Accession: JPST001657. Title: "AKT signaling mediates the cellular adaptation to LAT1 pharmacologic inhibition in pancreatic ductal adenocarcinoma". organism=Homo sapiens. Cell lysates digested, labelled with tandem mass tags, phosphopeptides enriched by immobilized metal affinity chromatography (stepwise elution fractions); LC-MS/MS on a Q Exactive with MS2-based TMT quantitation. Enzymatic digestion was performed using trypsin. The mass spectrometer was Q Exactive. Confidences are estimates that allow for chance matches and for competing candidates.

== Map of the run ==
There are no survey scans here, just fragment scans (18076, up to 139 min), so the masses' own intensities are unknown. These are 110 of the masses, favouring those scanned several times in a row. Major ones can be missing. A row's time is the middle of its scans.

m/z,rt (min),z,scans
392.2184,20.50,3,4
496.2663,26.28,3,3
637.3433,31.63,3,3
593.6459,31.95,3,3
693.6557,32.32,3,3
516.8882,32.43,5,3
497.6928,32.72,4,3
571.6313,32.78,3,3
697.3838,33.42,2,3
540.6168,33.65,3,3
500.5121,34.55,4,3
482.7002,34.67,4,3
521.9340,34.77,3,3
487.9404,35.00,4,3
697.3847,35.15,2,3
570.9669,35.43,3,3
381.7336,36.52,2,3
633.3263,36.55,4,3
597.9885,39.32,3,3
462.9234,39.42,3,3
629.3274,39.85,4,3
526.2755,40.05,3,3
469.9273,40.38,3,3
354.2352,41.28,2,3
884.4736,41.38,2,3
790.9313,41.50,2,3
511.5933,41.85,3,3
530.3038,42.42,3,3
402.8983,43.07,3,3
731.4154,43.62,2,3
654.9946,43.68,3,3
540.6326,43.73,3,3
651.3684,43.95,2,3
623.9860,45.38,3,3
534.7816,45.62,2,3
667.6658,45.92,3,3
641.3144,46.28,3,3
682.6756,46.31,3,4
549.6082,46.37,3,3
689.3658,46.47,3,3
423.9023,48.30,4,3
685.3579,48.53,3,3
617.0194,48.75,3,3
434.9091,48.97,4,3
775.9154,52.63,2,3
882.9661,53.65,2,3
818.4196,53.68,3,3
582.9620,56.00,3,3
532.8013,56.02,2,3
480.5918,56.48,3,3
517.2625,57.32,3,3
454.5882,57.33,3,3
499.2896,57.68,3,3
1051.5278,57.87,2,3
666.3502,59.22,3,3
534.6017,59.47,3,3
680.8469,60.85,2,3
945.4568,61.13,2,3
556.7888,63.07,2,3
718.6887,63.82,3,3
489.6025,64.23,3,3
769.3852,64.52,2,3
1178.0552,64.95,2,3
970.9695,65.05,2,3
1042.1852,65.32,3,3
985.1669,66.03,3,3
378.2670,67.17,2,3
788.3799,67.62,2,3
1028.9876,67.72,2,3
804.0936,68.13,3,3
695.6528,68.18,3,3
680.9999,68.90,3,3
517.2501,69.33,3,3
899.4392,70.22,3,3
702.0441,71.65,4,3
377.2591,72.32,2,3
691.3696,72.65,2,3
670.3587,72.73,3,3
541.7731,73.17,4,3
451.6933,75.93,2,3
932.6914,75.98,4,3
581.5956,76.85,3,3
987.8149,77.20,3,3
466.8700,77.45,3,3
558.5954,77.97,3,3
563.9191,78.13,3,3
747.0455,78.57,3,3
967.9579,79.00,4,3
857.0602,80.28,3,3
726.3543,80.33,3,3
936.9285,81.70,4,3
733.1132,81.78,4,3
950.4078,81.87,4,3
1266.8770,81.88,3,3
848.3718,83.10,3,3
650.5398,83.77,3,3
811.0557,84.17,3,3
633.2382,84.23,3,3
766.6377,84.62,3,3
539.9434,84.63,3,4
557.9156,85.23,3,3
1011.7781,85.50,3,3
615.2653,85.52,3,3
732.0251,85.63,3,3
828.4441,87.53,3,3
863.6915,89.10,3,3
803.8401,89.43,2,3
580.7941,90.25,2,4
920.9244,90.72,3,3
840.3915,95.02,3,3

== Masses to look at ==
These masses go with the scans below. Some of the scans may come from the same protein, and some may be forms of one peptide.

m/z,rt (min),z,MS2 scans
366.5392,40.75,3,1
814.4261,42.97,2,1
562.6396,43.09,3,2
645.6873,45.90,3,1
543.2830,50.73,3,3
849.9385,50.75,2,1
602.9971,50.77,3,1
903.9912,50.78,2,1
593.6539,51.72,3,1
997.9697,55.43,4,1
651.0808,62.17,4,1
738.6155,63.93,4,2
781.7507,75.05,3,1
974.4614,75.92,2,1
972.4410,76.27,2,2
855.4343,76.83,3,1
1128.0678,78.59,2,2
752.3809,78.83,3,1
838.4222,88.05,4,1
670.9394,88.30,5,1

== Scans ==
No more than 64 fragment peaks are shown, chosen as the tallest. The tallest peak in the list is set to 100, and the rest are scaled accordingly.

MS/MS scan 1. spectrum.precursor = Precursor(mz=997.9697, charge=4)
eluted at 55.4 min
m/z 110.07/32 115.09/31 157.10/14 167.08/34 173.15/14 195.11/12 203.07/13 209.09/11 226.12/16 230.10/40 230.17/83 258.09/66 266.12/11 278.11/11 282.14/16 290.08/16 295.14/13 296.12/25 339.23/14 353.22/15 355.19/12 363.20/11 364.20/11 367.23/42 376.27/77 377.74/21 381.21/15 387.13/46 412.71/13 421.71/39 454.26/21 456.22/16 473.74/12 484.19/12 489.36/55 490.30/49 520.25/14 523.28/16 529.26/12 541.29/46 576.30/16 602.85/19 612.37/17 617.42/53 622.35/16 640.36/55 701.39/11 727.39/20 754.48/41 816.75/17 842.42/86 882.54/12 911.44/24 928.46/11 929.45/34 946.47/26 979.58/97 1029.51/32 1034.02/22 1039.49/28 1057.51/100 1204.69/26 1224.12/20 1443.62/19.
Ranked matches:
  [TMT6plex]-HSSVSDSQPC[Carbamidomethyl]EPPSVGTEYSQGAS[Phospho]PQPQHQLK[TMT6plex] isolated at M+1 (strong)
  [TMT6plex]-HSSVSDSQPC[Carbamidomethyl]EPPSVGTEYS[Phospho]QGASPQPQHQLK[TMT6plex] isolated at M+1 (very weak)
The fragments leave the site open.
From: Homeobox protein cut-like 1 (CUX1, P39880)
Labelled peaks (top candidate):
- imm H, 110.07
- int. VG, 157.10
- int. PP, 195.11
- int. SD, 203.07
- int. QP, 226.12
- int. PC[Carbamidomethyl]-CO, 230.10
- intact tag, 230.17
- int. PC[Carbamidomethyl], 258.09
- int. QH, 266.12
- int. PPS, 282.14
- int. C[Carbamidomethyl]E, 290.08
- a1, 339.23
- b5-H2O++, 355.19
- b5++, 364.20
- b1, 367.23
- y1, 376.27
- y4++, 377.74
- int. PPSV, 381.21
- int. PC[Carbamidomethyl]E, 387.13
- b6-H2O++, 412.71
- b6++, 421.71
- b2, 454.26
- b7-H2O++, 456.22
- int. PC[Carbamidomethyl]EP, 484.19
- y2, 489.36
- y6++, 490.30
- b8-H2O++, 520.25
- b3-H2O, 523.28
- b8++, 529.26
- b3, 541.29
- y8++, 602.85
- a4, 612.37
- y3, 617.42
- b4-H2O, 622.35
- b4, 640.36
- y11-H3PO4++, 701.39
- b5, 727.39
- y4, 754.48
- b6, 842.42
- y5, 882.54
- b7-H2O, 911.44
- b7, 929.45
- y6, 979.58
- a8, 1029.51
- y17-H3PO4++, 1034.02
- b8-H2O, 1039.49
- b8, 1057.51
- y8, 1204.69
- y21-H3PO4++, 1224.12
- b11, 1443.62

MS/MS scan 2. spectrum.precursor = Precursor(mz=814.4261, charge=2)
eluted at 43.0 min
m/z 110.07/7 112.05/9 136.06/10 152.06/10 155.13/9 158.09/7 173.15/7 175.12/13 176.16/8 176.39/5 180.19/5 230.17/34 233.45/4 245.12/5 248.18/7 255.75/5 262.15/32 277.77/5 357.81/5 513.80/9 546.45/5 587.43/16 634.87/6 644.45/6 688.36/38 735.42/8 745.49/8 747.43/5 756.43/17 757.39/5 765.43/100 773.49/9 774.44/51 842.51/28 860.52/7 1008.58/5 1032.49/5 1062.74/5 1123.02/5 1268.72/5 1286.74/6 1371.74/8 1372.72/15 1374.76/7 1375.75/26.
Ranked matches:
  [TMT6plex]-K[TMT6plex]GES[Phospho]PSLESR (strong)
From: Polyhomeotic-like protein 3 (PHC3, Q8NDX5)
Labelled peaks:
- y1-NH3, 158.09
- y1, 175.12
- intact tag, 230.17
- y2-NH3, 245.12
- y2, 262.15
- b6-H3PO4++, 513.80
- b1, 587.43
- b8-H3PO4++, 634.87
- b2, 644.45
- y6, 688.36
- a3, 745.49
- y7-H3PO4, 757.39
- precursor-H3PO4++, 765.43
- b3, 773.49
- b4-H3PO4, 842.51
- b8-H3PO4, 1268.72

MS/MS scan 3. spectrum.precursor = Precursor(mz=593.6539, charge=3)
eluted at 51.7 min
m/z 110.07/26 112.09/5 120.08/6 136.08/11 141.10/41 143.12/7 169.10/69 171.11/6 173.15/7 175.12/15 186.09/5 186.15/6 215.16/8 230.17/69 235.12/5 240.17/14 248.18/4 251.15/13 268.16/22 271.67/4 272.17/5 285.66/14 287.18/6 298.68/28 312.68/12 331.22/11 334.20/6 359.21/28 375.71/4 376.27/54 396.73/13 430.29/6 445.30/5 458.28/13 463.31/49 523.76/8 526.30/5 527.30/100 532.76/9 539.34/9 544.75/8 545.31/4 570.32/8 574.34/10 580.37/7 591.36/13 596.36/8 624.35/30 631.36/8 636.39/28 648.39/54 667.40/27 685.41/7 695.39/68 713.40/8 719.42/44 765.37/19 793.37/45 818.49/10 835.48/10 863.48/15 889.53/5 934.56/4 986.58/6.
Ranked matches:
  [TMT6plex]-EVS[Phospho]PAPAVAGQSK[TMT6plex] (very strong)
From: Signal-induced proliferation-associated 1-like protein 3 (SIPA1L3, O60292)
Labelled peaks:
- int. PA-CO, 141.10
- int. AV-CO, 143.12
- int. PA, 169.10
- int. AV, 171.11
- int. GQ, 186.09
- intact tag, 230.17
- int. PAV, 268.16
- y3-H2O++, 287.18
- a1, 331.22
- b1, 359.21
- y1, 376.27
- a2, 430.29
- y2-H2O, 445.30
- b2, 458.28
- y2, 463.31
- b3-H3PO4, 527.30
- y3-NH3, 574.34
- y3, 591.36
- b4-H3PO4, 624.35
- y4-NH3, 631.36
- y4, 648.39
- b5-H3PO4, 695.39
- y5, 719.42
- a5, 765.37
- b5, 793.37
- y6, 818.49
- b7-H3PO4, 863.48
- y7, 889.53
- y8, 986.58

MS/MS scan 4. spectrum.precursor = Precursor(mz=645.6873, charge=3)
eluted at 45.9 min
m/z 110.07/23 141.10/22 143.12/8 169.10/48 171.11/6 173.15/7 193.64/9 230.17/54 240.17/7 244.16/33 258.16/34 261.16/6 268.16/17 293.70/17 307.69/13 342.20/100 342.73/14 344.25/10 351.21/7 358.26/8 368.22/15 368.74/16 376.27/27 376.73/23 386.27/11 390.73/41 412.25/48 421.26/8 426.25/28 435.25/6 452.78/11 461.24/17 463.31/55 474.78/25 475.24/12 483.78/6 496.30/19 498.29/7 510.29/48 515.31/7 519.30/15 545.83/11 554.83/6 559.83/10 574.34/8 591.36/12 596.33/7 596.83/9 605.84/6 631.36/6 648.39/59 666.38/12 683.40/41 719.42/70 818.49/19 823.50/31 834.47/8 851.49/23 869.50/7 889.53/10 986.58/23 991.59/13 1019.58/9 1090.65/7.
Against scan 3, this peptide measures about 156.10 Da heavier. Shared peaks include scan 3's y1, y2, y3, y4, y5, y6, y7 and y8. Moved by the same mass: scan 3's b1 to 515.31 (b2 here).
Ranked matches:
  [TMT6plex]-REVS[Phospho]PAPAVAGQSK[TMT6plex] (very strong)
From: Signal-induced proliferation-associated 1-like protein 3 (SIPA1L3, O60292)
Labelled peaks:
- int. PA-CO, 141.10
- int. AV-CO, 143.12
- int. PA, 169.10
- int. AV, 171.11
- b1++, 193.64
- intact tag, 230.17
- b2++, 258.16
- int. PAV, 268.16
- b3++, 307.69
- b4-H3PO4++, 342.20
- y5-H2O++, 351.21
- y1-H2O, 358.26
- y1, 376.27
- b1, 386.27
- b5-H3PO4++, 390.73
- b6-H3PO4++, 426.25
- y2, 463.31
- b7-H3PO4++, 474.78
- b6++, 475.24
- b2-NH3, 498.29
- b8-H3PO4++, 510.29
- b2, 515.31
- b9-H3PO4++, 559.83
- y3-NH3, 574.34
- y3, 591.36
- y4-NH3, 631.36
- y4, 648.39
- b4-H3PO4, 683.40
- y5, 719.42
- y6, 818.49
- b6-H3PO4, 851.49
- y7, 889.53
- y8, 986.58
- b8-H3PO4, 1019.58

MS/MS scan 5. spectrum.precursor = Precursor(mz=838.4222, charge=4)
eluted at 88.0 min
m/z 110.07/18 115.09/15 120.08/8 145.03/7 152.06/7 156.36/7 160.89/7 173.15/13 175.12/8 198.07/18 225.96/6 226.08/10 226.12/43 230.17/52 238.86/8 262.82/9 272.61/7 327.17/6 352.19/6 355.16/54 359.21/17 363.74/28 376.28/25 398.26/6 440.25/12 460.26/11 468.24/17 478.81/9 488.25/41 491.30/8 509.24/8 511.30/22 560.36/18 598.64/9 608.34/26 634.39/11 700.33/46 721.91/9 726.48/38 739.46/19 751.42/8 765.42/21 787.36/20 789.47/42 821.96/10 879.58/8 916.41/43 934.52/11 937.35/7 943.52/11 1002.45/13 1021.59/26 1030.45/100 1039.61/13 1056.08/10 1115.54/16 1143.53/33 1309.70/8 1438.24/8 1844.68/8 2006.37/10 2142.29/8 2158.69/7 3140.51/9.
Ranked matches:
  [TMT6plex]-EEPDSENIPQELLSNLGHPES[Phospho]PPRK[TMT6plex] (very strong)
From: S-phase kinase-associated protein 2 (SKP2, Q13309)
Labelled peaks:
- imm H, 110.07
- int. PQ, 226.12
- intact tag, 230.17
- int. PQE, 355.16
- b1, 359.21
- y4++, 363.74
- y1, 376.28
- y5-H3PO4++, 398.26
- a2, 460.26
- int. IPQE, 468.24
- b2, 488.25
- y7-H3PO4++, 511.30
- y9-H3PO4++, 608.34
- b4, 700.33
- y11-H3PO4++, 721.91
- y4, 726.48
- y12-H3PO4++, 765.42
- b5, 787.36
- y13-H3PO4++, 821.96
- b6, 916.41
- a7, 1002.45
- y7-H3PO4, 1021.59
- b7, 1030.45
- b8, 1143.53

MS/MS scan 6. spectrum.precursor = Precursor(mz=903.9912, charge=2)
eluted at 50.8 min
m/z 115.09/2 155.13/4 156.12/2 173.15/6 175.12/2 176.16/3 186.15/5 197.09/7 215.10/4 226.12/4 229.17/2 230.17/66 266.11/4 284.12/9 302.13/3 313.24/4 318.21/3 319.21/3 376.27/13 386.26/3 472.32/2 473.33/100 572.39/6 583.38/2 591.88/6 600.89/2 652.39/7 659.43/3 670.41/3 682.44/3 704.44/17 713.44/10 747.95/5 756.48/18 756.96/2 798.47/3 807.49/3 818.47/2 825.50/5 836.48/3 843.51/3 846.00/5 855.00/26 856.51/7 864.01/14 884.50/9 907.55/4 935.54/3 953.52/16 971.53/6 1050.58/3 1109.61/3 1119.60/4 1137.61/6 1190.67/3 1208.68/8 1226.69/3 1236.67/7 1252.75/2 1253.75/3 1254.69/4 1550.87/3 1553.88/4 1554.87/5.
Ranked matches:
  [Acetyl]-ATSPQK[TMT6plex]S[Phospho]PSVPK[TMT6plex] (very strong)
From: Alpha-parvin (PARVA, Q9NVD7)
Labelled peaks:
- b2-H2O, 197.09
- b2, 215.10
- int. PQ, 226.12
- intact tag, 230.17
- b3-H2O, 284.12
- b3, 302.13
- y1, 376.27
- y2, 473.33
- y3, 572.39
- int. PQK[TMT6plex], 583.38
- y7-H3PO4++, 591.88
- y4, 659.43
- int. SPQK[TMT6plex], 670.41
- y9-H3PO4++, 704.44
- y10-H3PO4++, 747.95
- y5, 756.48
- y11-H3PO4++, 798.47
- y6-H3PO4, 825.50
- precursor-H3PO4++, 855.00
- a6, 856.51
- b6, 884.50
- b7-H3PO4, 953.52
- b8-H3PO4, 1050.58
- b9-H3PO4, 1137.61
- b10-H3PO4, 1236.67

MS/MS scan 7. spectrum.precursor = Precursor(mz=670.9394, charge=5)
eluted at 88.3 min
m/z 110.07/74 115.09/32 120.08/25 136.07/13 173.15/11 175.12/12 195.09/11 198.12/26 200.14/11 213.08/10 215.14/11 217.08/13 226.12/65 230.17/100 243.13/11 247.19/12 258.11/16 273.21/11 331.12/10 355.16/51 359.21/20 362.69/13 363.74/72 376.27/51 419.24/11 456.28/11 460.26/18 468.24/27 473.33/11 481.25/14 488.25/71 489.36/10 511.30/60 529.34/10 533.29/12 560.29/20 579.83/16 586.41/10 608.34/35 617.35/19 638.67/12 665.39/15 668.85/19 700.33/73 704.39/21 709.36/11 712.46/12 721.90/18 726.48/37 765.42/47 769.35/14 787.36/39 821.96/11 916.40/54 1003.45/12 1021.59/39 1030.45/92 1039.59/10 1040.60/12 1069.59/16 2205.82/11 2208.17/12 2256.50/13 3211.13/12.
The same neutral mass as scan 5, in a different charge state and at about the same time. Shared peaks include that scan's b2, b4, b5, b6, b7, y1, y4 and y4++.
Ranked matches:
  [TMT6plex]-EEPDSENIPQELLSNLGHPES[Phospho]PPRK[TMT6plex] (very strong)
From: S-phase kinase-associated protein 2 (SKP2, Q13309)
Labelled peaks:
- imm H, 110.07
- int. GH, 195.09
- int. PQ-CO, 198.12
- int. PD, 213.08
- int. EL-CO, 215.14
- int. SE, 217.08
- int. PQ, 226.12
- intact tag, 230.17
- int. EL, 243.13
- int. QE, 258.11
- int. SEN, 331.12
- int. PQE, 355.16
- b1, 359.21
- y4++, 363.74
- y1, 376.27
- a2, 460.26
- int. IPQE, 468.24
- b2, 488.25
- y7-H3PO4++, 511.30
- y7++, 560.29
- y8-H3PO4++, 579.83
- y9-H3PO4++, 608.34
- b4, 700.33
- y11-H3PO4++, 721.90
- y4, 726.48
- y12-H3PO4++, 765.42
- b5-H2O, 769.35
- b5, 787.36
- y13-H3PO4++, 821.96
- b6, 916.40
- y7-H3PO4, 1021.59
- b7, 1030.45

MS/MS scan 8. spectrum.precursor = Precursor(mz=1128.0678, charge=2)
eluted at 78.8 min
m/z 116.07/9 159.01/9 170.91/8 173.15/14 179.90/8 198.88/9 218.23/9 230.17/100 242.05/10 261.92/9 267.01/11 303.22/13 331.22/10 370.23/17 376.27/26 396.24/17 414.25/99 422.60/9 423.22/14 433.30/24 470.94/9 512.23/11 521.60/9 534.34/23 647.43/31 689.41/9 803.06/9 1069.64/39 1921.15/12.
Ranked matches:
  [TMT6plex]-TT[Phospho]PTMSEEPPLDLTGK[TMT6plex] (strong)
From: Signal-induced proliferation-associated 1-like protein 3 (SIPA1L3, O60292)
Labelled peaks:
- intact tag, 230.17
- a1, 303.22
- b1, 331.22
- y1, 376.27
- b2-H3PO4, 414.25
- int. PPLD, 423.22
- y2, 433.30
- b2, 512.23
- y3, 534.34
- y4, 647.43
- y8, 1069.64

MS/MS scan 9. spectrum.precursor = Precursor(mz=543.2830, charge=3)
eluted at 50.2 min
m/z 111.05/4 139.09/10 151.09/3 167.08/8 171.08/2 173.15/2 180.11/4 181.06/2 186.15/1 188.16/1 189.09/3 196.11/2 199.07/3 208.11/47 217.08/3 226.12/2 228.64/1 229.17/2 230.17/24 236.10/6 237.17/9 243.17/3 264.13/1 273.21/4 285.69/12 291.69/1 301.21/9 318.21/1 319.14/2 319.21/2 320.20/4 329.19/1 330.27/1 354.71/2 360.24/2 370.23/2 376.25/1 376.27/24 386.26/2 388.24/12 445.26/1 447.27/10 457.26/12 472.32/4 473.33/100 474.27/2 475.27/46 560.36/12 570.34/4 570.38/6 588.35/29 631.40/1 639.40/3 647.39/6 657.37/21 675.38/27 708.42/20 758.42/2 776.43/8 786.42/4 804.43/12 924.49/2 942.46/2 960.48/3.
Ranked matches:
  [TMT6plex]-ASSLSESS[Phospho]PPK[TMT6plex] (strong)
From: LIM domain and actin-binding protein 1 (LIMA1, Q9UHB6)
Labelled peaks:
- int. SE-CO, 189.09
- int. SE-H2O, 199.07
- int. SE, 217.08
- intact tag, 230.17
- y2++, 237.17
- a1, 273.21
- y3++, 285.69
- b1, 301.21
- y4-H3PO4++, 320.20
- a2, 360.24
- b2-H2O, 370.23
- y1, 376.27
- b2, 388.24
- a3, 447.27
- b3-H2O, 457.26
- y2, 473.33
- b3, 475.27
- a4, 560.36
- b4-H2O, 570.34
- y3, 570.38
- b4, 588.35
- y4-H3PO4, 639.40
- a5, 647.39
- b5-H2O, 657.37
- b5, 675.38
- a6, 776.43
- b6-H2O, 786.42
- b6, 804.43
- b8-H3PO4, 960.48

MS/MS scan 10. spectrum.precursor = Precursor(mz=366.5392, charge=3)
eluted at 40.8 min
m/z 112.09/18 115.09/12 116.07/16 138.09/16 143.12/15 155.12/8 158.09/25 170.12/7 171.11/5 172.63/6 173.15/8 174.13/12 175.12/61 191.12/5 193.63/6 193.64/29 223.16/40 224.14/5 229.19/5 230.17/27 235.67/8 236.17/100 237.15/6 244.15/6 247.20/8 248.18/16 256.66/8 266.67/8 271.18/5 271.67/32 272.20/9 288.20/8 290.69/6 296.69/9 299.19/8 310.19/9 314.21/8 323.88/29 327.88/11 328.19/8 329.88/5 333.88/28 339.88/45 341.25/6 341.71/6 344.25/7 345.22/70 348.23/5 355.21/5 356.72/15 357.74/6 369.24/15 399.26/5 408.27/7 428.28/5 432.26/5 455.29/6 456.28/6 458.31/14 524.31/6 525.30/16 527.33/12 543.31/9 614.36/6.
Ranked matches:
  [TMT6plex]-RSS[Phospho]IGLR (strong)
From: Cell division cycle-associated 7-like protein (CDCA7L, Q96GN5)
Labelled peaks:
- imm R-NH3, 112.09
- y1-NH3, 158.09
- y1, 175.12
- b1++, 193.64
- intact tag, 230.17
- b2++, 237.15
- y2-NH3, 271.18
- b3-H3PO4++, 271.67
- y2, 288.20
- y3-NH3, 328.19
- precursor-H3PO4+++, 333.88
- y3, 345.22
- b5-H3PO4++, 356.72
- b2-H2O, 455.29
- b2-NH3, 456.28
- y4, 458.31
- y5-H3PO4, 527.33
- y6-H3PO4, 614.36

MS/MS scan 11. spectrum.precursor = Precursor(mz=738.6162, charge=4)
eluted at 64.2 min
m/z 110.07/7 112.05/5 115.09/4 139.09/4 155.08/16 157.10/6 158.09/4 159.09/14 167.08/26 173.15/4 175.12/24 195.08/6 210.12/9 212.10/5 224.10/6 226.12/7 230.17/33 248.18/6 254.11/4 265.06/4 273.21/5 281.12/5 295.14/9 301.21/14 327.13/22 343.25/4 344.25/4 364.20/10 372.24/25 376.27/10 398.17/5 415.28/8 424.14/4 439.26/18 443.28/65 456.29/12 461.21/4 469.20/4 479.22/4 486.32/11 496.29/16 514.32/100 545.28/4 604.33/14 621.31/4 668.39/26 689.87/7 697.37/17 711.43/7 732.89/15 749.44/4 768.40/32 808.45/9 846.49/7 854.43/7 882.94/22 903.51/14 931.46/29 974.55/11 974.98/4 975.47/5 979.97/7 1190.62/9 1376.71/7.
Ranked matches:
  [TMT6plex]-AAAAPGAS[Phospho]PSPGGDAAWSEAGPGPRPLAR (strong)
From: DNA mismatch repair protein Msh6 (MSH6, P52701)
Labelled peaks:
- int. PG, 155.08
- y1-NH3, 158.09
- imm W, 159.09
- y1, 175.12
- int. PGG, 212.10
- int. APG, 226.12
- intact tag, 230.17
- int. S[Phospho]P, 265.06
- a1, 273.21
- b1, 301.21
- int. PGGD, 327.13
- a2, 344.25
- b2, 372.24
- int. PGGDA, 398.17
- a3, 415.28
- b3, 443.28
- y4, 456.29
- int. PGGDAA, 469.20
- a4, 486.32
- y10++, 496.29
- b4, 514.32
- y12++, 604.33
- y19+++, 621.31
- b6, 668.39
- y13++, 697.37
- y14++, 732.89
- y7-NH3, 749.44
- y15++, 768.40
- b8-H3PO4, 808.45
- y8-NH3, 846.49
- y17++, 854.43
- y18++, 882.94
- y9-NH3, 903.51
- y19++, 931.46
- y10-NH3, 974.55
- y20++, 974.98
- y12-NH3, 1190.62
- y13-NH3, 1376.71

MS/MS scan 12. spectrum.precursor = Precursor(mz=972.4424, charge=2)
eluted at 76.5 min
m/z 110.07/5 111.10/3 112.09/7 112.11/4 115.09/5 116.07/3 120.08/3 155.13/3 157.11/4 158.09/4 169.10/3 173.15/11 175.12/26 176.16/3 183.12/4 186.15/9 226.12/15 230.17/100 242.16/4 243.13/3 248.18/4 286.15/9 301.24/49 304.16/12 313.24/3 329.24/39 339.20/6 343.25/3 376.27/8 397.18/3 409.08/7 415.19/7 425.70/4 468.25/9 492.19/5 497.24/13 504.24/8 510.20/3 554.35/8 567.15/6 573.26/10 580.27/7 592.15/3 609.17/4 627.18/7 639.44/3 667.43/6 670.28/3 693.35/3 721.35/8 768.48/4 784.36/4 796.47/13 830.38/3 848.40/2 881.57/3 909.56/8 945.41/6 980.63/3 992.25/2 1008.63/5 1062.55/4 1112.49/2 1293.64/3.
Ranked matches: not identified

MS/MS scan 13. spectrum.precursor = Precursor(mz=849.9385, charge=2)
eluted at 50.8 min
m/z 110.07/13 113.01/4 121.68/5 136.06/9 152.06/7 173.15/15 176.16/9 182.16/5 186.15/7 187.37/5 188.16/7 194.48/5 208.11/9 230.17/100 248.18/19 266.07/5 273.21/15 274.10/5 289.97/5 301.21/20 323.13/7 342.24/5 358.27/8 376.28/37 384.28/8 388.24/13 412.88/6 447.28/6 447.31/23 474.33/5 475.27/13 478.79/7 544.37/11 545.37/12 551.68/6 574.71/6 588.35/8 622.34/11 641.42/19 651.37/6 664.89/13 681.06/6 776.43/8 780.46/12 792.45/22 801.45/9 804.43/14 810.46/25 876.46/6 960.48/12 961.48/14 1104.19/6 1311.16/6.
Relative to scan 9, this peptide measures about 71.04 Da heavier. The peaks in common include that scan's b1, b2, b3, b4 and b6. Moved by the same mass: scan 9's y1 to 447.31 (y2 here), y2 to 544.37 (y3 here), y3 to 641.42 (y4 here).
Ranked matches:
  [TMT6plex]-ASSLSESS[Phospho]PPK[TMT6plex]A (strong)
  [TMT6plex]-ASSLSES[Phospho]SPPK[TMT6plex]A (very weak)
The fragments leave the site open.
From: LIM domain and actin-binding protein 1 (LIMA1, Q9UHB6)
Labelled peaks (top candidate):
- intact tag, 230.17
- a1, 273.21
- b1, 301.21
- b2, 388.24
- a3, 447.28
- y2, 447.31
- b3, 475.27
- y3, 544.37
- b4, 588.35
- y4, 641.42
- b6, 804.43
- b8-H3PO4, 960.48

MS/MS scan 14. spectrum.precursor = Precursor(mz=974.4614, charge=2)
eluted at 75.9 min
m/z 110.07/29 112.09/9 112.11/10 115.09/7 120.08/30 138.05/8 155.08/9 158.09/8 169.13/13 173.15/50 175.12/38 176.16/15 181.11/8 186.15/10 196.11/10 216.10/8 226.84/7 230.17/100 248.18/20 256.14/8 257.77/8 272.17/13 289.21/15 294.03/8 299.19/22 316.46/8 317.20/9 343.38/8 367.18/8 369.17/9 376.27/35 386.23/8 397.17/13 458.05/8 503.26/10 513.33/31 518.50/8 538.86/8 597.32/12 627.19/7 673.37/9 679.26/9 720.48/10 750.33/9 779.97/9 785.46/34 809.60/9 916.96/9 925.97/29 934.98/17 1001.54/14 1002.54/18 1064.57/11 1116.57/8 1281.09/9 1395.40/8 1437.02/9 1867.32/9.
Ranked matches:
  [TMT6plex]-S[Phospho]PNSHDSEPWTLLR (strong)
  [TMT6plex]-SPNS[Phospho]HDSEPWTLLR (very weak)
The fragments leave the site open.
From: Calmodulin-regulated spectrin-associated protein 1 (CAMSAP1, Q5T5Y3)
Labelled peaks (top candidate):
- imm H, 110.07
- imm R-NH3, 112.09
- y1-NH3, 158.09
- y1, 175.12
- intact tag, 230.17
- a1, 369.17
- b1, 397.17
- b4-H3PO4, 597.32
- y6, 785.46
- y8, 1001.54
- y8 iso1, 1002.54
- y9, 1116.57

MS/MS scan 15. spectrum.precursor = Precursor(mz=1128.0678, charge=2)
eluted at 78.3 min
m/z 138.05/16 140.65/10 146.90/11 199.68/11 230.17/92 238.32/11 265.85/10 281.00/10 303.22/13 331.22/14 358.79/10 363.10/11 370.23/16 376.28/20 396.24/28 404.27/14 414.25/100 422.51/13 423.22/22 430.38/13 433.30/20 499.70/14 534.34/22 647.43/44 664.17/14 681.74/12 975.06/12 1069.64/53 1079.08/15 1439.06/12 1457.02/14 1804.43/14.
The same precursor as scan 8. Shared peaks include scan 8's b1, y1, y2, y3, y4 and y8.
Ranked matches:
  [TMT6plex]-TT[Phospho]PTMSEEPPLDLTGK[TMT6plex] (moderate)
  [TMT6plex]-TTPT[Phospho]MSEEPPLDLTGK[TMT6plex] (very weak)
The fragments leave the site open.
From: Signal-induced proliferation-associated 1-like protein 3 (SIPA1L3, O60292)
Labelled peaks (top candidate):
- intact tag, 230.17
- a1, 303.22
- b1, 331.22
- y1, 376.28
- b2-H3PO4, 414.25
- int. PPLD, 423.22
- y2, 433.30
- y3, 534.34
- y4, 647.43
- y8, 1069.64
- precursor-H3PO4++, 1079.08

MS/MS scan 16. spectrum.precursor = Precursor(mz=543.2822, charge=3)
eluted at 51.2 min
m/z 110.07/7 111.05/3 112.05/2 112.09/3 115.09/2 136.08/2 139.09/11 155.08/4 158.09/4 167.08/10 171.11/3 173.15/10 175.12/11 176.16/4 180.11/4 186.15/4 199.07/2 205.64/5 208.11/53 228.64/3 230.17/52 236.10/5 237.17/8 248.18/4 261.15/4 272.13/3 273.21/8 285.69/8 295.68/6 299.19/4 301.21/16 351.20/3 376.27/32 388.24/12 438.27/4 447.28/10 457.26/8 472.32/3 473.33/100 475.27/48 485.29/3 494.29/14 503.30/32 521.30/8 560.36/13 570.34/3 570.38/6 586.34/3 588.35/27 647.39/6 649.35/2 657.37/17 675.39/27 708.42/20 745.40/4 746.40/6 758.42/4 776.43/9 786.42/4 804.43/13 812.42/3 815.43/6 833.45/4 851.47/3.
Same precursor as scan 9. Shared peaks include that scan's b4, b5, b6, y1, y2, y2++, y3 and y3++.
Ranked matches:
  [TMT6plex]-ASSLSESS[Phospho]PPK[TMT6plex] (strong)
  [TMT6plex]-ASSLSES[Phospho]SPPK[TMT6plex] (very weak)
The fragments leave the site open.
From: LIM domain and actin-binding protein 1 (LIMA1, Q9UHB6)
Labelled peaks (top candidate):
- intact tag, 230.17
- y2++, 237.17
- a1, 273.21
- y3++, 285.69
- b1, 301.21
- y1, 376.27
- b2, 388.24
- a3, 447.28
- b3-H2O, 457.26
- y2, 473.33
- b3, 475.27
- a4, 560.36
- b4-H2O, 570.34
- y3, 570.38
- b4, 588.35
- a5, 647.39
- b5-H2O, 657.37
- b5, 675.39
- a6, 776.43
- b6-H2O, 786.42
- b6, 804.43

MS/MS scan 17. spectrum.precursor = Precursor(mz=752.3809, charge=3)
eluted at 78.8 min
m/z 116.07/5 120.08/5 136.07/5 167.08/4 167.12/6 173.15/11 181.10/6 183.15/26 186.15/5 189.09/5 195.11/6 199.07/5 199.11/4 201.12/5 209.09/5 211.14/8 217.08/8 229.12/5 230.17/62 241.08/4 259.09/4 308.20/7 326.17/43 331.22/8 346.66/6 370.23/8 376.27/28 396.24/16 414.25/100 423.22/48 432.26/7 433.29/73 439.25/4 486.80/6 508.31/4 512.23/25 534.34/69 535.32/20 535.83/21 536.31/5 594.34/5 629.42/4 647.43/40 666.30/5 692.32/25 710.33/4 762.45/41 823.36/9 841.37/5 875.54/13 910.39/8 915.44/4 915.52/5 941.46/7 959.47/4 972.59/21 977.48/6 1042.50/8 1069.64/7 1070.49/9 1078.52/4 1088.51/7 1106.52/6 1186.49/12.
Same neutral mass as scan 8, at another charge and at about the same time. Recurring here: that scan's b1, b2, y1, y2, y3, y4 and y8.
Ranked matches:
  [TMT6plex]-TT[Phospho]PTMSEEPPLDLTGK[TMT6plex] (very strong)
From: Signal-induced proliferation-associated 1-like protein 3 (SIPA1L3, O60292)
Labelled peaks:
- int. PP-CO, 167.12
- int. PT-H2O, 181.10
- int. PL-CO, 183.15
- int. SE-CO, 189.09
- int. PP, 195.11
- int. SE-H2O, 199.07
- int. PT, 199.11
- int. LD-CO, 201.12
- int. PL, 211.14
- int. SE, 217.08
- int. LD, 229.12
- intact tag, 230.17
- int. EE-H2O, 241.08
- int. EE, 259.09
- int. PPL, 308.20
- int. PLD, 326.17
- b1, 331.22
- y1, 376.27
- b2-H3PO4, 414.25
- int. PPLD, 423.22
- y2, 433.29
- int. PLDL, 439.25
- y7++, 486.80
- b2, 512.23
- y3, 534.34
- y8++, 535.32
- y8++ iso1, 535.83
- int. PPLDL, 536.31
- y4-H2O, 629.42
- y4, 647.43
- b4-H2O, 692.32
- b4, 710.33
- y5, 762.45
- b5-H2O, 823.36
- b5, 841.37
- y6, 875.54
- b6-H2O, 910.39
- b7-H3PO4, 959.47
- y7, 972.59
- y8, 1069.64
- b8-H3PO4, 1088.51
- b8, 1186.49

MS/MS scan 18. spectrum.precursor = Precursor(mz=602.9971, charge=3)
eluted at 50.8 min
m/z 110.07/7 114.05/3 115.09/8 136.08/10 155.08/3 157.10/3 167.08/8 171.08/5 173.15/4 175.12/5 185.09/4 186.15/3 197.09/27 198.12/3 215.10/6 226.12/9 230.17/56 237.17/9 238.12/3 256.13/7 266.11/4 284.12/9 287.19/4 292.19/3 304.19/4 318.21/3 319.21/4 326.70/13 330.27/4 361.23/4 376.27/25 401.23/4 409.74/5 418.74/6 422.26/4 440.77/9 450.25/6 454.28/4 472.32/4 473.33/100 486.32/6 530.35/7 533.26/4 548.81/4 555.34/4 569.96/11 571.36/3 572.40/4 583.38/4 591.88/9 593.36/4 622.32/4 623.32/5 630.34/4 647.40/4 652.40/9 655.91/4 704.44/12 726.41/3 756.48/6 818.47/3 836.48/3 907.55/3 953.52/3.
The same neutral mass as scan 6, in a different charge state and at about the same time. Recurring here: scan 6's b2, y1, y2 and y5.
Ranked matches:
  [Acetyl]-ATSPQK[TMT6plex]S[Phospho]PSVPK[TMT6plex] (very strong)
From: Alpha-parvin (PARVA, Q9NVD7)
Labelled peaks:
- b1, 114.05
- int. SP-CO, 157.10
- int. SP-H2O, 167.08
- int. SP, 185.09
- b2-H2O, 197.09
- int. PQ-CO, 198.12
- b2, 215.10
- int. PQ, 226.12
- intact tag, 230.17
- y2++, 237.17
- b3-H2O, 284.12
- y1, 376.27
- y2, 473.33
- int. QK[TMT6plex], 486.32
- int. PQK[TMT6plex], 583.38
- y7-H3PO4++, 591.88
- y8-H3PO4++, 655.91
- y9-H3PO4++, 704.44
- y5, 756.48
- b7-H3PO4, 953.52

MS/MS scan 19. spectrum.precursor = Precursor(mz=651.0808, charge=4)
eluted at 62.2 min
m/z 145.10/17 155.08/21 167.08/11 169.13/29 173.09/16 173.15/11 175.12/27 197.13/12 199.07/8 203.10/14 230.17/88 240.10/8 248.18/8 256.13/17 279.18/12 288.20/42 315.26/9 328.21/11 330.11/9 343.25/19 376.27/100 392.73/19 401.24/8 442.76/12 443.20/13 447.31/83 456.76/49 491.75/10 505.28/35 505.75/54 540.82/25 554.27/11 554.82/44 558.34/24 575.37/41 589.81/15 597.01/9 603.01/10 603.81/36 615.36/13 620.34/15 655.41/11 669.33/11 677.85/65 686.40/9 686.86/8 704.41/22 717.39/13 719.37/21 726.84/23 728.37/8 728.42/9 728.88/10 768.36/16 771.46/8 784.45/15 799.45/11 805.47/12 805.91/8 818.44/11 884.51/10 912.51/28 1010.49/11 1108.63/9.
Ranked matches:
  [TMT6plex]-RSLS[Phospho]EQPVMDTATATEQAK[TMT6plex] (moderate)
  [TMT6plex]-RS[Phospho]LSEQPVMDTATATEQAK[TMT6plex] (very weak)
The fragments leave the site open.
From: Negative elongation factor E (NELFE, P18615)
Labelled peaks (top candidate):
- int. TA-CO, 145.10
- int. TA-H2O, 155.08
- int. PV-CO, 169.13
- int. TA, 173.09
- int. PV, 197.13
- intact tag, 230.17
- b4-H3PO4++, 328.21
- y1, 376.27
- b5-H3PO4++, 392.73
- int. PVMD, 443.20
- y2, 447.31
- b6-H3PO4++, 456.76
- b7-H3PO4++, 505.28
- b6++, 505.75
- b7++, 554.27
- b8-H3PO4++, 554.82
- y3-NH3, 558.34
- y3, 575.37
- b8++, 603.81
- b9-H3PO4++, 620.34
- b4-H3PO4, 655.41
- b9++, 669.33
- b10-H3PO4++, 677.85
- y4-H2O, 686.40
- y4, 704.41
- b10++, 726.84
- b11-H3PO4++, 728.37
- b11-H3PO4++ iso1, 728.88
- b11-H2O++, 768.36
- b5-H3PO4, 784.45
- b6-H3PO4, 912.51
- b6, 1010.49
- b8-H3PO4, 1108.63

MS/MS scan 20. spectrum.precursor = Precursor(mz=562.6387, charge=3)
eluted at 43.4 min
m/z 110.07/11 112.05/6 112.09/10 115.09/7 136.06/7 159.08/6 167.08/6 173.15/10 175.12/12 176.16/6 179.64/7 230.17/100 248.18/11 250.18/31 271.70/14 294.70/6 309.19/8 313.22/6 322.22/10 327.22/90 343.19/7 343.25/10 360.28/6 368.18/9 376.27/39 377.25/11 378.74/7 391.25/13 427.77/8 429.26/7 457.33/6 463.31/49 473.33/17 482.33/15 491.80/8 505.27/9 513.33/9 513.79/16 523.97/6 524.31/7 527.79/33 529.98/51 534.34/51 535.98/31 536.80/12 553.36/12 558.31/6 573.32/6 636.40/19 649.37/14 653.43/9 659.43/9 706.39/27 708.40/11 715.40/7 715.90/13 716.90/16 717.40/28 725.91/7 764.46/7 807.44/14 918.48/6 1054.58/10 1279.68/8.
Ranked matches:
  [TMT6plex]-IRAT[Phospho]QTGDASK[TMT6plex] (very strong)
From: Filamin-B (FLNB, O75369)
Labelled peaks:
- imm R-NH3, 112.09
- int. TG, 159.08
- intact tag, 230.17
- b2++, 250.18
- b4-H3PO4++, 327.22
- b1, 343.25
- y1, 376.27
- b5-H3PO4++, 391.25
- y2, 463.31
- b2-NH3, 482.33
- b8-H3PO4++, 527.79
- precursor-H3PO4+++, 529.98
- y3, 534.34
- b3-NH3, 553.36
- y4, 649.37
- b4-H3PO4, 653.43
- y5, 706.39
- y6, 807.44
- y7-NH3, 918.48
- b8-H3PO4, 1054.58

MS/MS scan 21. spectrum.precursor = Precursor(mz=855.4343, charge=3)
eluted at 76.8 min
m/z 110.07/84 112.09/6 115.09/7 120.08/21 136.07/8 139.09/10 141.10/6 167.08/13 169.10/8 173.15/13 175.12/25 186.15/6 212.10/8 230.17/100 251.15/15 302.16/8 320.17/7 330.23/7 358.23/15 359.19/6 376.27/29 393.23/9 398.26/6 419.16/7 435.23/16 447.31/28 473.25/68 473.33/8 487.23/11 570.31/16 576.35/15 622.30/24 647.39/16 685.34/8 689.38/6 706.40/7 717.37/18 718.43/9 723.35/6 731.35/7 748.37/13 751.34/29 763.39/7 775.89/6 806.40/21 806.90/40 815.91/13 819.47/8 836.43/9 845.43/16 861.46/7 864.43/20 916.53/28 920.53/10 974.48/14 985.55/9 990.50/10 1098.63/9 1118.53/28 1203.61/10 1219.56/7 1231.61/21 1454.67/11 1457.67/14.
Ranked matches:
  [TMT6plex]-QDPFQESGLHLS[Phospho]PTAAEAK[TMT6plex] (very strong)
From: Na(+)/H(+) exchange regulatory cofactor NHE-RF2 (NHERF2, Q15599)
Labelled peaks:
- imm H, 110.07
- imm F, 120.08
- intact tag, 230.17
- int. LH, 251.15
- a1, 330.23
- b1, 358.23
- y1, 376.27
- y2, 447.31
- b2, 473.25
- b3, 570.31
- y3, 576.35
- y4, 647.39
- a4, 689.38
- b4, 717.37
- y5, 718.43
- b12-H3PO4++, 775.89
- y6, 819.47
- b5, 845.43
- y7, 916.53
- b6, 974.48
- y8-H3PO4, 985.55
- y9-H3PO4, 1098.63
- b8, 1118.53
- a9, 1203.61
- b9, 1231.61

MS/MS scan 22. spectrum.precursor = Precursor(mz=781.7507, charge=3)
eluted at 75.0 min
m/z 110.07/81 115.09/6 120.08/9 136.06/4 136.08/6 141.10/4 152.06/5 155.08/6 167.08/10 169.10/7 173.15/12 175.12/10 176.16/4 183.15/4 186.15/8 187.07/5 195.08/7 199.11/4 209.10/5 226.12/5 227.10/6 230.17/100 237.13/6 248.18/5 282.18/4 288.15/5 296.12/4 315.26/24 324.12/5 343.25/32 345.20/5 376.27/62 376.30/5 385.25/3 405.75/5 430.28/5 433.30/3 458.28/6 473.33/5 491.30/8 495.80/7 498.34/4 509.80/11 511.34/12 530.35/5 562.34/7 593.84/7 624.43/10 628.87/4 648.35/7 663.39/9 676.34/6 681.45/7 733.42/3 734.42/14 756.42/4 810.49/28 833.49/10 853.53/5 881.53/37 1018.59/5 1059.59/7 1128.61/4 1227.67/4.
Ranked matches:
  [TMT6plex]-LPALGEAHVS[Phospho]PEVATADK[TMT6plex] (very strong)
From: PHD and RING finger domain-containing protein 1 (PHRF1, Q9P1Y6)
Labelled peaks:
- imm H, 110.07
- int. PA-CO, 141.10
- int. PA, 169.10
- int. GE, 187.07
- int. PE-CO, 199.11
- int. AH, 209.10
- int. PE, 227.10
- intact tag, 230.17
- int. HV, 237.13
- int. PAL, 282.18
- a1, 315.26
- b1, 343.25
- y1, 376.27
- y2, 491.30
- b8++, 509.80
- b3, 511.34
- y3, 562.34
- b10-H3PO4++, 593.84
- b4, 624.43
- y4, 663.39
- b5, 681.45
- y5, 734.42
- b13-H3PO4++, 756.42
- b6, 810.49
- y6, 833.49
- a7, 853.53
- b7, 881.53
- b8, 1018.59
- y8, 1059.59
- y9-H3PO4, 1128.61
- y10-H3PO4, 1227.67

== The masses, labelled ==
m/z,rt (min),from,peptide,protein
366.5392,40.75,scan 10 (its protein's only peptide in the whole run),[TMT6plex]-RSS[Phospho]IGLR,CDCA7L (rests on one peptide)
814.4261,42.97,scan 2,[TMT6plex]-K[TMT6plex]GES[Phospho]PSLESR,PHC3
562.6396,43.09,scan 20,[TMT6plex]-IRAT[Phospho]QTGDASK[TMT6plex],FLNB
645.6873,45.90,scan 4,[TMT6plex]-REVS[Phospho]PAPAVAGQSK[TMT6plex],SIPA1L3
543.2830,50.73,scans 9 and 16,[TMT6plex]-ASSLSESS[Phospho]PPK[TMT6plex],LIMA1
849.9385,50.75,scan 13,[TMT6plex]-ASSLSESS[Phospho]PPK[TMT6plex]A (site uncertain),LIMA1
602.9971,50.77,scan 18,[Acetyl]-ATSPQK[TMT6plex]S[Phospho]PSVPK[TMT6plex],PARVA
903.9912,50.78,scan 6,[Acetyl]-ATSPQK[TMT6plex]S[Phospho]PSVPK[TMT6plex],PARVA
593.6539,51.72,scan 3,[TMT6plex]-EVS[Phospho]PAPAVAGQSK[TMT6plex],SIPA1L3
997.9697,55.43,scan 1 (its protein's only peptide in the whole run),[TMT6plex]-HSSVSDSQPC[Carbamidomethyl]EPPSVGTEYSQGAS[Phospho]PQPQHQLK[TMT6plex] isolated at M+1 (site uncertain),CUX1 (rests on one peptide)
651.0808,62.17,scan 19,[TMT6plex]-RSLS[Phospho]EQPVMDTATATEQAK[TMT6plex] (site uncertain),NELFE
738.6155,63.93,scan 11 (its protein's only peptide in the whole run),[TMT6plex]-AAAAPGAS[Phospho]PSPGGDAAWSEAGPGPRPLAR,MSH6 (rests on one peptide)
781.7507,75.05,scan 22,[TMT6plex]-LPALGEAHVS[Phospho]PEVATADK[TMT6plex],PHRF1
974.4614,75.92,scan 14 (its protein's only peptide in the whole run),[TMT6plex]-S[Phospho]PNSHDSEPWTLLR (site uncertain),CAMSAP1 (rests on one peptide)
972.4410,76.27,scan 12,not assigned,-
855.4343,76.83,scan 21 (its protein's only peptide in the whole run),[TMT6plex]-QDPFQESGLHLS[Phospho]PTAAEAK[TMT6plex],NHERF2 (rests on one peptide)
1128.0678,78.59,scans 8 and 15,[TMT6plex]-TT[Phospho]PTMSEEPPLDLTGK[TMT6plex],SIPA1L3
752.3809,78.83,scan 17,[TMT6plex]-TT[Phospho]PTMSEEPPLDLTGK[TMT6plex],SIPA1L3
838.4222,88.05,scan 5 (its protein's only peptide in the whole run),[TMT6plex]-EEPDSENIPQELLSNLGHPES[Phospho]PPRK[TMT6plex],SKP2 (rests on one peptide)
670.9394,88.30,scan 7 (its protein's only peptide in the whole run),[TMT6plex]-EEPDSENIPQELLSNLGHPES[Phospho]PPRK[TMT6plex],SKP2 (rests on one peptide)

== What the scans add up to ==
- Scans 3, 4, 8, 15 and 17: 3 peptides of Signal-induced proliferation-associated 1-like protein 3 (SIPA1L3, O60292). These scans cover residues 1361-1374 and 1702-1717 of its 1781 residues.
- Scans 9, 13 and 16: 2 peptides of LIM domain and actin-binding protein 1 (LIMA1, Q9UHB6). These scans cover residues 367-378 of its 759 residues.